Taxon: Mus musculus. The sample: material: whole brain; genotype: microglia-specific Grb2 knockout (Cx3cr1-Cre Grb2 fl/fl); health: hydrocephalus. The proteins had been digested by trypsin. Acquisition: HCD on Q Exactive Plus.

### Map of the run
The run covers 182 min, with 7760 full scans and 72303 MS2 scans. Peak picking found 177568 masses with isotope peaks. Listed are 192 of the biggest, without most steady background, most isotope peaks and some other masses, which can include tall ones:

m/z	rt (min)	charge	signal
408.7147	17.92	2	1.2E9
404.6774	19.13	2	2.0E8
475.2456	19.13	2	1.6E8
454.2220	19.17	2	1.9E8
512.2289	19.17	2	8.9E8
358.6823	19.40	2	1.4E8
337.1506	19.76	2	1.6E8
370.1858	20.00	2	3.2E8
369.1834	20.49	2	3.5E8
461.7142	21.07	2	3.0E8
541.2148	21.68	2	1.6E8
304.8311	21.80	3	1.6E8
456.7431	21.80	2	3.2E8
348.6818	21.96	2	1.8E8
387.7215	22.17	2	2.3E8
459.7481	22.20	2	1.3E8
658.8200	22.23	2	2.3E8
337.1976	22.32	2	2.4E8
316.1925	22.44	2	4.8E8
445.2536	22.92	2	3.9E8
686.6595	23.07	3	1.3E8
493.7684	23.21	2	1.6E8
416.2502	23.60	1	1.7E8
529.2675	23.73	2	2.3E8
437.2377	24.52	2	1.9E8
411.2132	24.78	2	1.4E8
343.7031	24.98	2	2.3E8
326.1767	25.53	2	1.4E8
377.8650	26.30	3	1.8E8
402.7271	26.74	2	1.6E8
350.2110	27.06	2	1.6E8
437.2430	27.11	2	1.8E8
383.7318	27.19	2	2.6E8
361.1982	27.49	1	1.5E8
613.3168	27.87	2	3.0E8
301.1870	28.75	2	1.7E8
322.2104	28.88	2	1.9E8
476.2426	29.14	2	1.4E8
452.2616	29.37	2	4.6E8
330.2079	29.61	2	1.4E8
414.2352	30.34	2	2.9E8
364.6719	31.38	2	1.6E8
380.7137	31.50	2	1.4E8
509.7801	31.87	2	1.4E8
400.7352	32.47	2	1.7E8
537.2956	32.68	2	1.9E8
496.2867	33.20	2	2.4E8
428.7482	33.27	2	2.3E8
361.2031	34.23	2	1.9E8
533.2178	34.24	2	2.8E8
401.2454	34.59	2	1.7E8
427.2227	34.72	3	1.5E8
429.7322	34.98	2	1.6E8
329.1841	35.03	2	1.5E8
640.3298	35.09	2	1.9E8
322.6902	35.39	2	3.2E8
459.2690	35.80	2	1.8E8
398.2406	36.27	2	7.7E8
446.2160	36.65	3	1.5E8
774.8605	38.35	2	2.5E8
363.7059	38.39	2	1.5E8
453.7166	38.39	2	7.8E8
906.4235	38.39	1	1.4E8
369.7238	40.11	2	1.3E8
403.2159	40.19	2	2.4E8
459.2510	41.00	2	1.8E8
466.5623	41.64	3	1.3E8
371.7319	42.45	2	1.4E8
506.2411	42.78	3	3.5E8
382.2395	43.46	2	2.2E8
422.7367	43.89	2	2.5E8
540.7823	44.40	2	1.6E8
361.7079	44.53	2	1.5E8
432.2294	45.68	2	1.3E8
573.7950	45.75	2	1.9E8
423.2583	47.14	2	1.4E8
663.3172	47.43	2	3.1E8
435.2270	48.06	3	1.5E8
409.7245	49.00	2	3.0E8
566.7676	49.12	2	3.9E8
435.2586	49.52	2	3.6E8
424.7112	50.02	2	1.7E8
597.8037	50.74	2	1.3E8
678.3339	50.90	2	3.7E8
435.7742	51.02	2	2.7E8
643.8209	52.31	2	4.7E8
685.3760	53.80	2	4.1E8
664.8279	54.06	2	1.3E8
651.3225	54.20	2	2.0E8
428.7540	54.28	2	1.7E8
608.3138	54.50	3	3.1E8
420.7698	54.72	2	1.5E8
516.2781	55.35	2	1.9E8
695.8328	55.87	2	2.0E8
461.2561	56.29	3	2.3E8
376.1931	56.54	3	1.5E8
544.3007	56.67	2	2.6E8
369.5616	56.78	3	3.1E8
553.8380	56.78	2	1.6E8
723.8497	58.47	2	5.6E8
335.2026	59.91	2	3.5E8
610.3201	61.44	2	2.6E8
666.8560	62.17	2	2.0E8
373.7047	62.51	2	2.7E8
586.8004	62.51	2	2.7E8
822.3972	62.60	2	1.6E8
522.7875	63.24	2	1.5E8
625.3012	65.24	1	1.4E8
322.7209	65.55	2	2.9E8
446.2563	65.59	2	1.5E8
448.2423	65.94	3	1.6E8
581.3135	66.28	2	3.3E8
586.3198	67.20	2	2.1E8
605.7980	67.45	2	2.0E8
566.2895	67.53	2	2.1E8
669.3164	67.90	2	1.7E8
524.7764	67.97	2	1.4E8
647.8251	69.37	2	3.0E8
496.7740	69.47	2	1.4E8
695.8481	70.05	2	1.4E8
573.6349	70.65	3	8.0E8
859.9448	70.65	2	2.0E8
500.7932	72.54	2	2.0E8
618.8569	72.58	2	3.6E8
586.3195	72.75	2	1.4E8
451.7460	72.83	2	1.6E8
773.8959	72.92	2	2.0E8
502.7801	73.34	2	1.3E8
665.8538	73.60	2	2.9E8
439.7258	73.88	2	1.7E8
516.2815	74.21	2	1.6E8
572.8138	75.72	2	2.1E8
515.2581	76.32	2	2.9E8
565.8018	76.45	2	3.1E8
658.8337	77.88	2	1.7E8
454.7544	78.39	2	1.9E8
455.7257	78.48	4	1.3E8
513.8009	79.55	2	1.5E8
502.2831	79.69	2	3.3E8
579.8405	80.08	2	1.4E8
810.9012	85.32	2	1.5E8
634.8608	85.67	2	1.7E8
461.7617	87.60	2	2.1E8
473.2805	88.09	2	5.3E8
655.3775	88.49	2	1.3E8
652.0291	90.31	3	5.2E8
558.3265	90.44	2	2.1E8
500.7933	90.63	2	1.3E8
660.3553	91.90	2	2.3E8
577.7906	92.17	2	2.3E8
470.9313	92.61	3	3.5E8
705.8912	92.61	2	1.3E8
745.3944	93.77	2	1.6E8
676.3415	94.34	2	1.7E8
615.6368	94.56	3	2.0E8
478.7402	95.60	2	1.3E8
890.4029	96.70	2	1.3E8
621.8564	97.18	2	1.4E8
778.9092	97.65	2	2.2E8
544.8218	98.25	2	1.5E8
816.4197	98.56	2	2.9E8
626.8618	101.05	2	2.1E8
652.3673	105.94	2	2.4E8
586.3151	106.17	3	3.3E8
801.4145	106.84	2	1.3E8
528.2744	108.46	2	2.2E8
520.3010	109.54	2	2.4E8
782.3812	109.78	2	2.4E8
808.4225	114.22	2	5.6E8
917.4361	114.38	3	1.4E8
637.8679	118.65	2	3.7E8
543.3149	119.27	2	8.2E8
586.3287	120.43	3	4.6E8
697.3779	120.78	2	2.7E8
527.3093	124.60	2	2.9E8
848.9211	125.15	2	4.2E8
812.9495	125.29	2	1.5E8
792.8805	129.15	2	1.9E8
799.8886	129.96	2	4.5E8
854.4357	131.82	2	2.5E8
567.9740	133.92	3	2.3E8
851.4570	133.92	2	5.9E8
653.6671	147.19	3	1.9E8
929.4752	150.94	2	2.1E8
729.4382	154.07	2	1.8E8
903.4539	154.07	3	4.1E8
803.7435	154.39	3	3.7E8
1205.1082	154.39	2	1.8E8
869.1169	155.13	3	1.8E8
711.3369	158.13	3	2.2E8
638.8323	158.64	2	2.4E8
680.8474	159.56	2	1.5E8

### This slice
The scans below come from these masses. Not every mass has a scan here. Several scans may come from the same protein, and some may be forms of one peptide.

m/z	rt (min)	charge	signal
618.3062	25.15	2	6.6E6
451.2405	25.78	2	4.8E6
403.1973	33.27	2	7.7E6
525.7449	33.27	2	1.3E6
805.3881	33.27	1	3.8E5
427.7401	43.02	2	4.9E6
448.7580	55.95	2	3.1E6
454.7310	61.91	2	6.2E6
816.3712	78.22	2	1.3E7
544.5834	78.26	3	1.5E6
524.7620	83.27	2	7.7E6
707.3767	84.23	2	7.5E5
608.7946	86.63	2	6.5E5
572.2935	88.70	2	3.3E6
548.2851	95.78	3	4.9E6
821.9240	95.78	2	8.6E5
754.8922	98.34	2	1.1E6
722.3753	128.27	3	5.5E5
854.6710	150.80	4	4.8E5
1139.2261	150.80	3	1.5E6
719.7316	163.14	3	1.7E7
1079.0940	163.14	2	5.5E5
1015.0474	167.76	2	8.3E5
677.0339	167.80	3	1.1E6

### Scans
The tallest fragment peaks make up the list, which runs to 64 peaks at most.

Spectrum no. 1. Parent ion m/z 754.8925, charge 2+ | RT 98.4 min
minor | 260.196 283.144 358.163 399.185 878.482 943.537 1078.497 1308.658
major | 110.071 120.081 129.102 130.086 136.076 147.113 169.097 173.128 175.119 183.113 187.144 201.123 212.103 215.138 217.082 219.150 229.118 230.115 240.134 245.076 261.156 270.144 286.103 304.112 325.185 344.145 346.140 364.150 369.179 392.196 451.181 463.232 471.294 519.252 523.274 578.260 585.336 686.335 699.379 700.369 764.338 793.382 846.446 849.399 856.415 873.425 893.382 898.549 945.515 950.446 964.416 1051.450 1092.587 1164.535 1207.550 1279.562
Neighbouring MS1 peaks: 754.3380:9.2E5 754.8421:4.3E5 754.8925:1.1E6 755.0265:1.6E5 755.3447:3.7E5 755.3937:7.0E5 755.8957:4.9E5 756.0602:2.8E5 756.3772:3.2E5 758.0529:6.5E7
Likeliest peptide: LSSEFVFNNPNIK - almost certain
Source protein: Iron-sulfur cluster assembly 1 homolog, mitochondrial (Isca1, Q9D924)
Matched peaks:
mz,ion
120.081,immonium F
129.102,y1-H2O+
130.086,y1-NH3+
147.113,y1+
173.128,a2+
183.113,b2-H2O+
201.123,b2+
260.196,y2+
270.144,b3-H2O+
286.103,internal SSE-H2O
304.112,internal SSE
325.185,internal PNI
346.140,internal SEF-H2O
364.150,internal SEF
399.185,b4-H2O+
451.181,internal SSEF
471.294,y4+
585.336,y5+
699.379,y6+
846.446,y7+
945.515,y8+
1092.587,y9+
1308.658,y11+

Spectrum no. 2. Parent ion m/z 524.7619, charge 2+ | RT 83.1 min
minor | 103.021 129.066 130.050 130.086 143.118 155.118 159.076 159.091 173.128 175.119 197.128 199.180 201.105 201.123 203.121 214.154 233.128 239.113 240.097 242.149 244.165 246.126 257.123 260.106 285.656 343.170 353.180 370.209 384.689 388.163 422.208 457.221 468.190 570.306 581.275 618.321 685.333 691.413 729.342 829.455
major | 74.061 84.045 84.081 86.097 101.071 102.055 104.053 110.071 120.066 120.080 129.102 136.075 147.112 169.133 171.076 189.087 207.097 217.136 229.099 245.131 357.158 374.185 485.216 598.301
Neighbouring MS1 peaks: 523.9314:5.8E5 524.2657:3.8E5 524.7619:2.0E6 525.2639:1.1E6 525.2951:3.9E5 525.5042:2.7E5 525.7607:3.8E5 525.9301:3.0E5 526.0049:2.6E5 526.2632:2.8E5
Likeliest peptide: LMPMQQIST - highly likely
Source protein: Succinyl-CoA:3-ketoacid coenzyme A transferase 1, mitochondrial (Oxct1, Q9D0K2)
Matched peaks:
mz,ion
74.061,immonium T
84.045,immonium Q-NH3
86.097,immonium L/I
101.071,immonium Q
102.055,y1-H2O+
104.053,immonium M
120.066,y1+
189.087,y2-H2O+
207.097,y2+
217.136,a2+
245.131,b2+
357.158,internal PMQ
370.209,internal QQI
388.163,internal MQQ
485.216,internal PMQQ
598.301,internal PMQQI
685.333,internal PMQQIS
729.342,b6+

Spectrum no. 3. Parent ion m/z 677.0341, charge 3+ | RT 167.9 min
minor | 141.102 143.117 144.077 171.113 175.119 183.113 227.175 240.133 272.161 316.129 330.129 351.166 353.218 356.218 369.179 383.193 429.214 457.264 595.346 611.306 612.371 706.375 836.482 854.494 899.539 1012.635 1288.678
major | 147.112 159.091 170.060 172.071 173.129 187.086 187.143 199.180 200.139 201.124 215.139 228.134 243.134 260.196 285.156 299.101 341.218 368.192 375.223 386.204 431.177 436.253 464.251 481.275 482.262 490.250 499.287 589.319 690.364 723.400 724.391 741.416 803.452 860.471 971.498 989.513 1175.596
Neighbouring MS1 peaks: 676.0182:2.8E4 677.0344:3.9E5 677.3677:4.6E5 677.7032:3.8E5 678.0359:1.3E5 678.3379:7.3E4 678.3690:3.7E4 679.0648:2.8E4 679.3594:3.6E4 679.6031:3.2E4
Likeliest peptide: NGLTLIELWEGLTVDDIK - almost certain
Source protein: Succinyl-CoA:3-ketoacid coenzyme A transferase 1, mitochondrial (Oxct1, Q9D0K2)
Matched peaks:
mz,ion
143.117,internal GL-CO
144.077,a2+
147.112,y1+
159.091,immonium W
171.113,internal GL
172.071,b2+
173.129,internal TV-CO
183.113,internal TV-H2O
187.143,internal LT-CO
199.180,internal LI-CO
201.124,internal TV
215.139,internal LT
227.175,internal LI
243.134,internal IE
260.196,y2+
272.161,internal GLT
285.156,b3+
316.129,internal WE
330.129,internal VDD
356.218,internal LIE
368.192,b4-H2O+
369.179,b4-NH3+
375.223,y3+
386.204,b4+
429.214,internal ELW
431.177,internal TVDD
457.264,internal TLIE
481.275,b5-H2O+
482.262,b5-NH3+
490.250,y4+
499.287,b5+
589.319,y5+
595.346,b6-NH3+
612.371,b6+
690.364,y6+
723.400,b7-H2O+
724.391,b7-NH3+
741.416,b7+
803.452,y7+
836.482,b8-H2O+
854.494,b8+
860.471,y8+
971.498,y9-H2O+
989.513,y9+
1175.596,y10+
1288.678,y11+

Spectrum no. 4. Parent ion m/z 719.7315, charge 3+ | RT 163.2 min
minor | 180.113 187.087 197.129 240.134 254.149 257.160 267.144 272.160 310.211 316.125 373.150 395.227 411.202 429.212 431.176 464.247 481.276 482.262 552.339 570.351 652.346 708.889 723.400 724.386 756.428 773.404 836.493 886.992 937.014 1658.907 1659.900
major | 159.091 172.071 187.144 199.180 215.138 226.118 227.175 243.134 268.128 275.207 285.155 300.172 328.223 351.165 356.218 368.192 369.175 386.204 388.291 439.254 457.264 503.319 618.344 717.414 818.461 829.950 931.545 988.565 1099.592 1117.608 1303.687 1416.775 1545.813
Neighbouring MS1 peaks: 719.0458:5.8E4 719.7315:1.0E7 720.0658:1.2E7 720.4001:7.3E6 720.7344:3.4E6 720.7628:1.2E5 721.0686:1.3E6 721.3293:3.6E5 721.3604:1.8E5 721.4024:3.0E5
Compared with scan 3, the neutral mass is about 128.09 Da heavier. The peaks in common include scan 3's b2+, b3+ and b4+. Moved by the same mass: that scan's y1+ to 275.207 (y2+ here), y2+ to 388.291 (y3+ here), y3+ to 503.319 (y4+ here), y4+ to 618.344 (y5+ here), y5+ to 717.414 (y6+ here).
Likeliest peptide: NGLTLIELWEGLTVDDIKK - almost certain
Source protein: Succinyl-CoA:3-ketoacid coenzyme A transferase 1, mitochondrial (Oxct1, Q9D0K2)
Matched peaks:
mz,ion
159.091,immonium W
172.071,b2+
187.144,internal LT-CO
197.129,internal LT-H2O
199.180,internal LI-CO
215.138,internal LT
227.175,internal LI
243.134,internal IE
254.149,internal GLT-H2O
257.160,a3+
267.144,b3-H2O+
268.128,b3-NH3+
272.160,internal GLT
275.207,y2+
285.155,b3+
300.172,internal LW
310.211,internal LTL-H2O
328.223,internal LTL
356.218,internal LIE
368.192,b4-H2O+
369.175,b4-NH3+
373.150,internal WEG
386.204,b4+
388.291,y3+
411.202,internal ELW-H2O
429.212,internal ELW
431.176,internal TVDD
457.264,internal TLIE
481.276,b5-H2O+
482.262,b5-NH3+
503.319,y4+
618.344,y5+
652.346,y11++
708.889,y12++
717.414,y6+
723.400,b7-H2O+
724.386,b7-NH3+
773.404,y13++
818.461,y7+
829.950,y14++
836.493,b8-H2O+
931.545,y8+
937.014,y16++
988.565,y9+
1099.592,y10-H2O+
1117.608,y10+
1303.687,y11+
1416.775,y12+
1545.813,y13+
1658.907,y14+
1659.900,y14+ 13C

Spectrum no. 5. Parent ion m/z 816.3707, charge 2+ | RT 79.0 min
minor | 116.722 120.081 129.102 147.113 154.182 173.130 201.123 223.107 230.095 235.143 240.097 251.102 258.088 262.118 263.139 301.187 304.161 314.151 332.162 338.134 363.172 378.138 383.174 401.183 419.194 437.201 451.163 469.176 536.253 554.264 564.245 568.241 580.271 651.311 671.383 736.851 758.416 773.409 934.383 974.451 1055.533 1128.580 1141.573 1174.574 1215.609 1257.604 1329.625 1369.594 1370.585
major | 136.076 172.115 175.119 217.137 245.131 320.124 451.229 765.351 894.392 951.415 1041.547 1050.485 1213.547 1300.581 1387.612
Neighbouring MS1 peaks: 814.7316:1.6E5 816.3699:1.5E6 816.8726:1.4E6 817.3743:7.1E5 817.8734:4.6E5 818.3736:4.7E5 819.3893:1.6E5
Likeliest peptide: MISSYVGENAEFER - almost certain
Source protein: Succinyl-CoA:3-ketoacid coenzyme A transferase 1, mitochondrial (Oxct1, Q9D0K2)
Matched peaks:
mz,ion
120.081,immonium F
136.076,immonium Y
173.130,internal IS-CO
175.119,y1+
201.123,internal IS
217.137,a2+
223.107,internal SY-CO
235.143,internal YV-CO
245.131,b2+
251.102,internal SY
263.139,internal YV
304.161,y2+
314.151,b3-H2O+
320.124,internal SSY-H2O
332.162,b3+
338.134,internal SSY
401.183,b4-H2O+
419.194,b4+
437.201,internal SSYV
451.229,y3+
564.245,b5-H2O+
580.271,y4+
651.311,y5+
765.351,y6+
894.392,y7+
934.383,y8-NH3+
951.415,y8+
1050.485,y9+
1213.547,y10+
1300.581,y11+
1369.594,y12-H2O+
1370.585,y12-NH3+
1387.612,y12+

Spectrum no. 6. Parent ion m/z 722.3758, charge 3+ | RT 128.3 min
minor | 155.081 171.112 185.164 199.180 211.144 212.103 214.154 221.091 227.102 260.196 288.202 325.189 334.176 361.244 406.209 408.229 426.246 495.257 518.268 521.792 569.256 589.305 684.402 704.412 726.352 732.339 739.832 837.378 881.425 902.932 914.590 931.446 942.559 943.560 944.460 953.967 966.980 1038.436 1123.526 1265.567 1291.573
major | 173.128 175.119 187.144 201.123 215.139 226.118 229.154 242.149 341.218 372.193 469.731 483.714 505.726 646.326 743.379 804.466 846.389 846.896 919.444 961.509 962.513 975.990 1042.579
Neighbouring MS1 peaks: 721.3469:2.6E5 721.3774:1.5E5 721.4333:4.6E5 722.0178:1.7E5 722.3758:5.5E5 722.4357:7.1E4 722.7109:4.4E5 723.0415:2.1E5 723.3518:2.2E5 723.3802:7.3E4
Likeliest peptide: TILSNQTVDIPENVEITLK with a potassium ion in place of a proton (+37.956 Da) (unlocalised) - about even
Source protein: Large ribosomal subunit protein uL6 (Rpl9, P51410), if the peptide is right
Matched peaks:
mz,ion
187.144,a2+
215.139,b2+
229.154,y4-NH3++
260.196,y2+
361.244,y3+
521.792,y9++
569.256,internal PENVE
919.444,y16++
966.980,y17-H2O++
975.990,y17++
1042.579,y9+
1123.526,b10+

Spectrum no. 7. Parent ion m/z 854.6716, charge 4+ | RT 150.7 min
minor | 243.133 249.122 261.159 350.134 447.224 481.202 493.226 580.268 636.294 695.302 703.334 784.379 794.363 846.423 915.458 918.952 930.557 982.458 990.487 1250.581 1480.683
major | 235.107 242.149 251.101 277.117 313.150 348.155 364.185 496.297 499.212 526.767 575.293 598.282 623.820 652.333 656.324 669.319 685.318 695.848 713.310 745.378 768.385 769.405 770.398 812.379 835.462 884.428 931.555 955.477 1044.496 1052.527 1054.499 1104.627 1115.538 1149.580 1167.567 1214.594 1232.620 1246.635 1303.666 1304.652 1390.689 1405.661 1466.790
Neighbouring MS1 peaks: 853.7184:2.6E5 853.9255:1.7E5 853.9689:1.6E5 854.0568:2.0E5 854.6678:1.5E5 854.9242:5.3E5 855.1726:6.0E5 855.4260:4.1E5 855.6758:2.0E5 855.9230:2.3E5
Likeliest peptide: SYIEGYVPSQADVAVFEAVSGPPPADLC[Carbamidomethyl]HALR - almost certain
Source protein: Elongation factor 1-beta (Eef1b, O70251)
Matched peaks:
mz,ion
243.133,internal IE
249.122,internal FE-CO
251.101,b2+
277.117,internal FE
313.150,internal PSQ
348.155,internal FEA
350.134,internal EGY
364.185,b3+
447.224,internal YVPS
493.226,b4+
496.297,y4+
499.212,internal PSQAD
526.767,y9++
575.293,y10++
598.282,internal PSQADV
623.820,y11++
652.333,y12++
656.324,y5+
685.318,a6+
695.302,b6-H2O+
695.848,y13++
713.310,b6+
745.378,y14++
769.405,y6+
794.363,b7-H2O+
812.379,b7+
884.428,y7+
918.952,y17++
955.477,y8+
1052.527,y9+
1149.580,y10+
1246.635,y11+
1303.666,y12+
1390.689,y13+
1480.683,b14+

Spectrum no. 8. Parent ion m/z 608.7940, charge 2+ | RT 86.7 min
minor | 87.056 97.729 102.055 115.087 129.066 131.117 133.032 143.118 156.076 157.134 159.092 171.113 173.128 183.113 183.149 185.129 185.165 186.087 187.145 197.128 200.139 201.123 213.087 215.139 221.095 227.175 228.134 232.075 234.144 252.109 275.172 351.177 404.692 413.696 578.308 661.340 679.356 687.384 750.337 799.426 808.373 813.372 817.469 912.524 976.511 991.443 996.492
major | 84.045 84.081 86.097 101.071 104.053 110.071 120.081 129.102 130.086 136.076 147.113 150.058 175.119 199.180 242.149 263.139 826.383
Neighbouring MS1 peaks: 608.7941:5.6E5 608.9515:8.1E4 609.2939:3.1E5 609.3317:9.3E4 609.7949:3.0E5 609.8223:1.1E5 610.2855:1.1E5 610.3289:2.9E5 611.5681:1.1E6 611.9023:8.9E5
Likeliest peptide: GGHVNLTM[Oxidation]LGAM - almost certain
Source protein: Succinyl-CoA:3-ketoacid coenzyme A transferase 1, mitochondrial (Oxct1, Q9D0K2)
Matched peaks:
mz,ion
86.097,immonium L/I
87.056,a2+
104.053,immonium M
110.071,immonium H
150.058,y1+
221.095,y2+
242.149,internal LGA
252.109,b3+
351.177,b4+
404.692,b8-H2O++
413.696,b8++
578.308,b6+
661.340,b7-H2O+
679.356,b7+
808.373,b8-H2O+
826.383,b8+
996.492,b10+

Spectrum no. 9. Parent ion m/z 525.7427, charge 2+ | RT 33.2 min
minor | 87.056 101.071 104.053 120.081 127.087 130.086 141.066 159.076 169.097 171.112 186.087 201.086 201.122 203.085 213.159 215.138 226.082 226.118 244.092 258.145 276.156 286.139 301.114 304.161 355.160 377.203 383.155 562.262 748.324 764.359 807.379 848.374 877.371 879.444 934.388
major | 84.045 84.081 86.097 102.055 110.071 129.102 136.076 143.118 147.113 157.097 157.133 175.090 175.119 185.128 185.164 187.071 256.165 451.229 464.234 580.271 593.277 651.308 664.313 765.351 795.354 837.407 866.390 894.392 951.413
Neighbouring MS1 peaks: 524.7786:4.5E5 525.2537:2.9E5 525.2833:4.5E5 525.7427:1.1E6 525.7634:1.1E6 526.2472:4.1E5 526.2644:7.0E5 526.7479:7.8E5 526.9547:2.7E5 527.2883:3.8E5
Relative to scan 5, the neutral mass is about 581.26 Da lighter. Recurring here: that scan's y1+, y2+, y3+, y4+, y5+, y6+, y7+ and y8+.
Likeliest peptide: VGENAEFER - highly likely
Source protein: Succinyl-CoA:3-ketoacid coenzyme A transferase 1, mitochondrial (Oxct1, Q9D0K2)
Matched peaks:
mz,ion
84.045,immonium E-H2O
87.056,immonium N
102.055,immonium E
120.081,immonium F
129.102,a2+
157.097,b2+
175.119,y1+
258.145,a3+
286.139,b3+
301.114,internal GEN
304.161,y2+
383.155,b4-NH3+
451.229,y3+
562.262,y4-H2O+
580.271,y4+
651.308,y5+
748.324,y6-NH3+
765.351,y6+
877.371,y7-NH3+
894.392,y7+
934.388,y8-NH3+
951.413,y8+

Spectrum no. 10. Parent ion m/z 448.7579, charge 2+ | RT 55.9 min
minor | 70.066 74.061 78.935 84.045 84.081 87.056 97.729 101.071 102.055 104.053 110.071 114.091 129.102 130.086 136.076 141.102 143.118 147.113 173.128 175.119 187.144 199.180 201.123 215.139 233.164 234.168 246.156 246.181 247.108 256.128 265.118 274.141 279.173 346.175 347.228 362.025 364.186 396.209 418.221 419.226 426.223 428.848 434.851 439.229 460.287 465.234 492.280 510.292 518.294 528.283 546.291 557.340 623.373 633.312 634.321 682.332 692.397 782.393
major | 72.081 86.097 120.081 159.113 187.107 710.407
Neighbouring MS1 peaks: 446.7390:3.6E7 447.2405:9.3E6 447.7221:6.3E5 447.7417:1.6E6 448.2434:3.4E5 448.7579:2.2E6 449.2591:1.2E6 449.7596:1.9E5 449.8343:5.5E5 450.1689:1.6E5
Likeliest peptide: SVSLYTVK - almost certain
Source protein: Neurolysin, mitochondrial (Nln, Q91YP2)
Matched peaks:
mz,ion
72.081,immonium V
74.061,immonium T
84.081,immonium K-NH3
86.097,immonium L/I
129.102,y1-H2O+
130.086,y1-NH3+
136.076,immonium Y
147.113,y1+
159.113,a2+
173.128,internal SL-CO
187.107,b2+
201.123,internal SL
246.181,y2+
247.108,internal YT-H2O
256.128,b3-H2O+
265.118,internal YT
274.141,b3+
346.175,internal SLY-H2O
347.228,y3+
364.186,internal SLY
465.234,internal SLYT
492.280,y4-H2O+
510.292,y4+
623.373,y5+
692.397,y6-H2O+
710.407,y6+

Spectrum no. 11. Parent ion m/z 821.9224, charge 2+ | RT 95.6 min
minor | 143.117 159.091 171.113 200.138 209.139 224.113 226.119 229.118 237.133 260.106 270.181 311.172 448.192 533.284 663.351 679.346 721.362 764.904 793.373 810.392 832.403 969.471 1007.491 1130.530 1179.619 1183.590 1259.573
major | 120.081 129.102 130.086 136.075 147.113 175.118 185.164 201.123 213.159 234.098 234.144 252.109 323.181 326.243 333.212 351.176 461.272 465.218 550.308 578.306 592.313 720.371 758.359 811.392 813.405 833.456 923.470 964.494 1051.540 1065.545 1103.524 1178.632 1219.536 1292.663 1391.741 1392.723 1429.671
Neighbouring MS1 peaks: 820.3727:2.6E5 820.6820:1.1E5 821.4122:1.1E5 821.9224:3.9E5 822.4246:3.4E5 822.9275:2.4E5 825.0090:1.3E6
Compared with scan 8, the neutral mass is about 426.26 Da heavier. Recurring here: that scan's b3+, b4+, b6+ and b7+.
Likeliest peptide: GGHVNLTMLGAMQVSK - almost certain
Source protein: Succinyl-CoA:3-ketoacid coenzyme A transferase 1, mitochondrial (Oxct1, Q9D0K2)
Matched peaks:
mz,ion
129.102,y1-H2O+
130.086,y1-NH3+
143.117,internal LG-CO
147.113,y1+
171.113,internal LG
209.139,internal HV-CO
224.113,a3+
234.098,b3-H2O+
234.144,y2+
237.133,internal HV
252.109,b3+
260.106,internal MQ
323.181,a4+
333.212,y3+
351.176,b4+
448.192,b5-NH3+
461.272,y4+
465.218,b5+
533.284,y10++
550.308,a6+
578.306,b6+
592.313,y5+
663.351,y6+
679.346,b7+
720.371,y7+
764.904,y14++
793.373,b8-NH3+
810.392,b8+
813.405,p-NH3++
833.456,y8+
923.470,b9+
964.494,y9+
1051.540,b11+
1065.545,y10+
1178.632,y11+
1292.663,y12+
1391.741,y13+

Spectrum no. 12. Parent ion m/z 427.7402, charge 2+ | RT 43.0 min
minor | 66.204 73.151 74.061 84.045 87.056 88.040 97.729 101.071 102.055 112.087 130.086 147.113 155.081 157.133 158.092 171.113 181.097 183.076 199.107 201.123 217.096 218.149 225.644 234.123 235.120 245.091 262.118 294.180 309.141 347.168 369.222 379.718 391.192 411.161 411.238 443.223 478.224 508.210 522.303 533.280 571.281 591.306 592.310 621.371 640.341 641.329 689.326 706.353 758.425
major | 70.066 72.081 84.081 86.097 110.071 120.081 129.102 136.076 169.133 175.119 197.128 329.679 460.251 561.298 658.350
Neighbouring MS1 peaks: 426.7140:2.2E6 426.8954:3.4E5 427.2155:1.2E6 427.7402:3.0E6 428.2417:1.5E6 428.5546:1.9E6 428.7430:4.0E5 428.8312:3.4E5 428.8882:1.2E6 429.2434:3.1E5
Likeliest peptide: PVPTLGDR - almost certain
Source protein: a variant or close relative of Neuronal membrane glycoprotein M6-b (Gpm6b, P35803)
Matched peaks:
mz,ion
70.066,immonium P
72.081,immonium V
74.061,immonium T
86.097,immonium L/I
88.040,immonium D
112.087,immonium R-NH3
158.092,y1-NH3+
169.133,a2+
171.113,internal LG
175.119,y1+
181.097,internal PT-H2O
197.128,b2+
199.107,internal PT
294.180,b3+
329.679,y6++
347.168,y3+
443.223,y4-NH3+
460.251,y4+
561.298,y5+
640.341,y6-H2O+
641.329,y6-NH3+
658.350,y6+

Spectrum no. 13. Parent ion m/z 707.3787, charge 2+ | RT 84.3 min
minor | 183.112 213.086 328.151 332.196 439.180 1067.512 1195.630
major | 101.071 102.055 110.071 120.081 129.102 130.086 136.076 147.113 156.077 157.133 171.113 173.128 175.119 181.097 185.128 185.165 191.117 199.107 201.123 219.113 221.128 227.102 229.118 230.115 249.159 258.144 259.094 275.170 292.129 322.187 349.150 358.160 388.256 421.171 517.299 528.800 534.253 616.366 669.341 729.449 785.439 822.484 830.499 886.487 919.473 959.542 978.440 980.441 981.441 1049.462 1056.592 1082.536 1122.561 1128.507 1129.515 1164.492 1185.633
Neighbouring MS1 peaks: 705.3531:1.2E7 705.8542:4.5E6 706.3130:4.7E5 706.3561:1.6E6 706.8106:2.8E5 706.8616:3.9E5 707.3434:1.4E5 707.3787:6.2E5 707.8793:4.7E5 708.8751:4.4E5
Likeliest peptide: VEEPETLVELQK - almost certain
Source protein: ATP synthase mitochondrial F1 complex assembly factor 2 (Atpaf2, Q91YY4)
Matched peaks:
mz,ion
101.071,immonium Q
102.055,immonium E
129.102,y1-H2O+
130.086,y1-NH3+
147.113,y1+
201.123,a2+
229.118,b2+
258.144,y2-NH3+
275.170,y2+
328.151,internal PET
358.160,b3+
388.256,y3+
517.299,y4+
528.800,y9++
616.366,y5+
669.341,internal PETLVE
729.449,y6+
830.499,y7+
959.542,y8+
1056.592,y9+
1185.633,y10+

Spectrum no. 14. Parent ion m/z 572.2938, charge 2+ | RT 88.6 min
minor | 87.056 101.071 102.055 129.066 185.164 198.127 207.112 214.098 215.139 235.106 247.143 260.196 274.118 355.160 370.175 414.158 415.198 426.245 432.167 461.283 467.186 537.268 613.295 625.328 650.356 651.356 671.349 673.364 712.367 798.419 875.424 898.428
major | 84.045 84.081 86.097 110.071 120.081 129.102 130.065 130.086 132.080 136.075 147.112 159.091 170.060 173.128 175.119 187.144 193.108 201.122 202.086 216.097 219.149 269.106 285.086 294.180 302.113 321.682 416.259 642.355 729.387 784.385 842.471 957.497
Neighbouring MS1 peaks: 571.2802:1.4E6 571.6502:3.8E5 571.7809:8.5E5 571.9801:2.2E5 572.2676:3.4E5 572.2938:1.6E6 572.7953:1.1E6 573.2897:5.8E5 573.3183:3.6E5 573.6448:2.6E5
Likeliest peptide: WDLSPEQIR - almost certain
Source protein: Neurolysin, mitochondrial (Nln, Q91YP2)
Matched peaks:
mz,ion
84.045,immonium E-H2O
86.097,immonium L/I
101.071,immonium Q
102.055,immonium E
159.091,immonium W
173.128,internal LS-CO
175.119,y1+
201.122,internal LS
274.118,a2+
302.113,b2+
321.682,y5++
355.160,internal PEQ
415.198,b3+
416.259,y3+
625.328,y5-NH3+
642.355,y5+
712.367,y6-NH3+
729.387,y6+
842.471,y7+
957.497,y8+

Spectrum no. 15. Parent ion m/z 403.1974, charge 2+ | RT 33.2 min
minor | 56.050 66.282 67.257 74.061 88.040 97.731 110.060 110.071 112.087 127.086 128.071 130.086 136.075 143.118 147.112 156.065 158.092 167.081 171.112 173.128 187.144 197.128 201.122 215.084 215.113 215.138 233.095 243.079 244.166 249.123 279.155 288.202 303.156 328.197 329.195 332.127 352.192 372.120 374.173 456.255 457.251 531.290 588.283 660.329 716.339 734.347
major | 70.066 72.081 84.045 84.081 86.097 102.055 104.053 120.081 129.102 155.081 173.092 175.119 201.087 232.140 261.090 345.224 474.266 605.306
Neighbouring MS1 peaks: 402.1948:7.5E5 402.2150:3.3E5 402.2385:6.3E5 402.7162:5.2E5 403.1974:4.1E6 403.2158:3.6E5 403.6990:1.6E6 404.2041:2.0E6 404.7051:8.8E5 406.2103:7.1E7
Likeliest peptide: AEMEIGR - highly likely; or AEMELGR - less likely
The sequence fits with Ile and with Leu.
Source protein: Neuronal membrane glycoprotein M6-b (Gpm6b, P35803) (or a close relative)
Matched peaks, taking the likeliest candidate:
mz,ion
84.045,immonium E-H2O
86.097,immonium L/I
102.055,immonium E
104.053,immonium M
112.087,immonium R-NH3
143.118,internal IG-CO
158.092,y1-NH3+
171.112,internal IG
173.092,a2+
175.119,y1+
201.087,b2+
215.113,y2-NH3+
232.140,y2+
233.095,internal EM-CO
243.079,internal EM-H2O
261.090,internal EM
303.156,y5++
328.197,y3-NH3+
332.127,b3+
345.224,y3+
374.173,internal MEI
456.255,y4-H2O+
474.266,y4+
588.283,y5-NH3+
605.306,y5+
716.339,y6-H2O+
734.347,y6+

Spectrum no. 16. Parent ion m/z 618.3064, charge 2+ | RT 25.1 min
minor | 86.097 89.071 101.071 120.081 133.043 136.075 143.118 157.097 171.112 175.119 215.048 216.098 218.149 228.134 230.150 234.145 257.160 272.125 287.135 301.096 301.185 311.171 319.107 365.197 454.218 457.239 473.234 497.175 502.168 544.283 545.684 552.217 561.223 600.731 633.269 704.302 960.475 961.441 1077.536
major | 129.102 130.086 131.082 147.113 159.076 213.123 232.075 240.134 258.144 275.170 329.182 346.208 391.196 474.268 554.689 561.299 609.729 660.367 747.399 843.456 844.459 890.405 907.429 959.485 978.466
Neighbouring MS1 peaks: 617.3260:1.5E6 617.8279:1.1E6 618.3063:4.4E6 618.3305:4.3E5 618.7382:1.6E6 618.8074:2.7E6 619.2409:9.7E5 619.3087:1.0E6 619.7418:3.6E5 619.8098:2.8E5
Likeliest peptide: TGVAC[Carbamidomethyl]SVSQAQK - almost certain
Source protein: Large ribosomal subunit protein uL6 (Rpl9, P51410)
Matched peaks:
mz,ion
101.071,immonium Q
129.102,y1-H2O+
130.086,y1-NH3+
131.082,a2+
133.043,immonium C(cam)
143.118,internal VA-CO
147.113,y1+
157.097,internal GV
159.076,b2+
171.112,internal VA
216.098,internal SQ
228.134,internal GVA
230.150,a3+
232.075,internal AC[Carbamidomethyl]
240.134,b3-H2O+
257.160,y2-H2O+
258.144,b3+
275.170,y2+
287.135,internal SQA
301.096,internal AC[Carbamidomethyl]S-H2O
301.185,a4+
311.171,b4-H2O+
319.107,internal AC[Carbamidomethyl]S
329.182,b4+
346.208,y3+
365.197,y7-H2O++
454.218,y8++
457.239,y4-NH3+
474.268,y4+
561.299,y5+
660.367,y6+
747.399,y7+
890.405,b9+
907.429,y8+
961.441,b10+
978.466,y9+
1077.536,y10+

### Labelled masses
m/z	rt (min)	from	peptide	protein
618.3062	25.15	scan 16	TGVAC[Carbamidomethyl]SVSQAQK	Rpl9
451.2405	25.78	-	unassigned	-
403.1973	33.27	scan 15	AEMEIGR	Gpm6b (or a close relative)
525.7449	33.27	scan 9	VGENAEFER	Oxct1
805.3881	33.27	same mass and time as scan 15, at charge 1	AEMEIGR	Gpm6b (or a close relative)
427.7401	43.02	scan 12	PVPTLGDR	a variant or close relative of Gpm6b
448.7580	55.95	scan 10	SVSLYTVK	Nln
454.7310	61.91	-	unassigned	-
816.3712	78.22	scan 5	MISSYVGENAEFER	Oxct1
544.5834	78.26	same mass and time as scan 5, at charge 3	MISSYVGENAEFER	Oxct1
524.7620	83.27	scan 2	LMPMQQIST	Oxct1
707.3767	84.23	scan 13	VEEPETLVELQK	Atpaf2
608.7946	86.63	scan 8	GGHVNLTM[Oxidation]LGAM	Oxct1
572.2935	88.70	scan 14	WDLSPEQIR	Nln
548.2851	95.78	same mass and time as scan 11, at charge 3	GGHVNLTMLGAMQVSK	Oxct1
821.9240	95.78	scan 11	GGHVNLTMLGAMQVSK	Oxct1
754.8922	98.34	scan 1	LSSEFVFNNPNIK	Isca1
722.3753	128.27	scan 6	TILSNQTVDIPENVEITLK plus a potassium ion in place of a proton (+37.956 Da), site not determined (only a guess)	Rpl9, if the peptide is right
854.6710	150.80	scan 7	SYIEGYVPSQADVAVFEAVSGPPPADLC[Carbamidomethyl]HALR	Eef1b
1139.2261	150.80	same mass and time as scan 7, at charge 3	SYIEGYVPSQADVAVFEAVSGPPPADLC[Carbamidomethyl]HALR	Eef1b
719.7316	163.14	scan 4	NGLTLIELWEGLTVDDIKK	Oxct1
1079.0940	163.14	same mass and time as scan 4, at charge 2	NGLTLIELWEGLTVDDIKK	Oxct1
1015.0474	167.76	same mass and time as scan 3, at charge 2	NGLTLIELWEGLTVDDIK	Oxct1
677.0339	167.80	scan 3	NGLTLIELWEGLTVDDIK	Oxct1

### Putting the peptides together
- Scans 2, 3, 4, 5, 8, 9 and 11: 7 peptides of Succinyl-CoA:3-ketoacid coenzyme A transferase 1, mitochondrial (Oxct1, Q9D0K2). These scans cover residues 111-124, 391-406, 482-500 and 512-520 of its 520 residues.
- Scans 10 and 14: 2 peptides of Neurolysin, mitochondrial (Nln, Q91YP2). These scans cover residues 50-58 and 417-424 of its 704 residues.
- Scans 12 and 15: 2 peptides of Neuronal membrane glycoprotein M6-b (Gpm6b, P35803) or of its close relatives.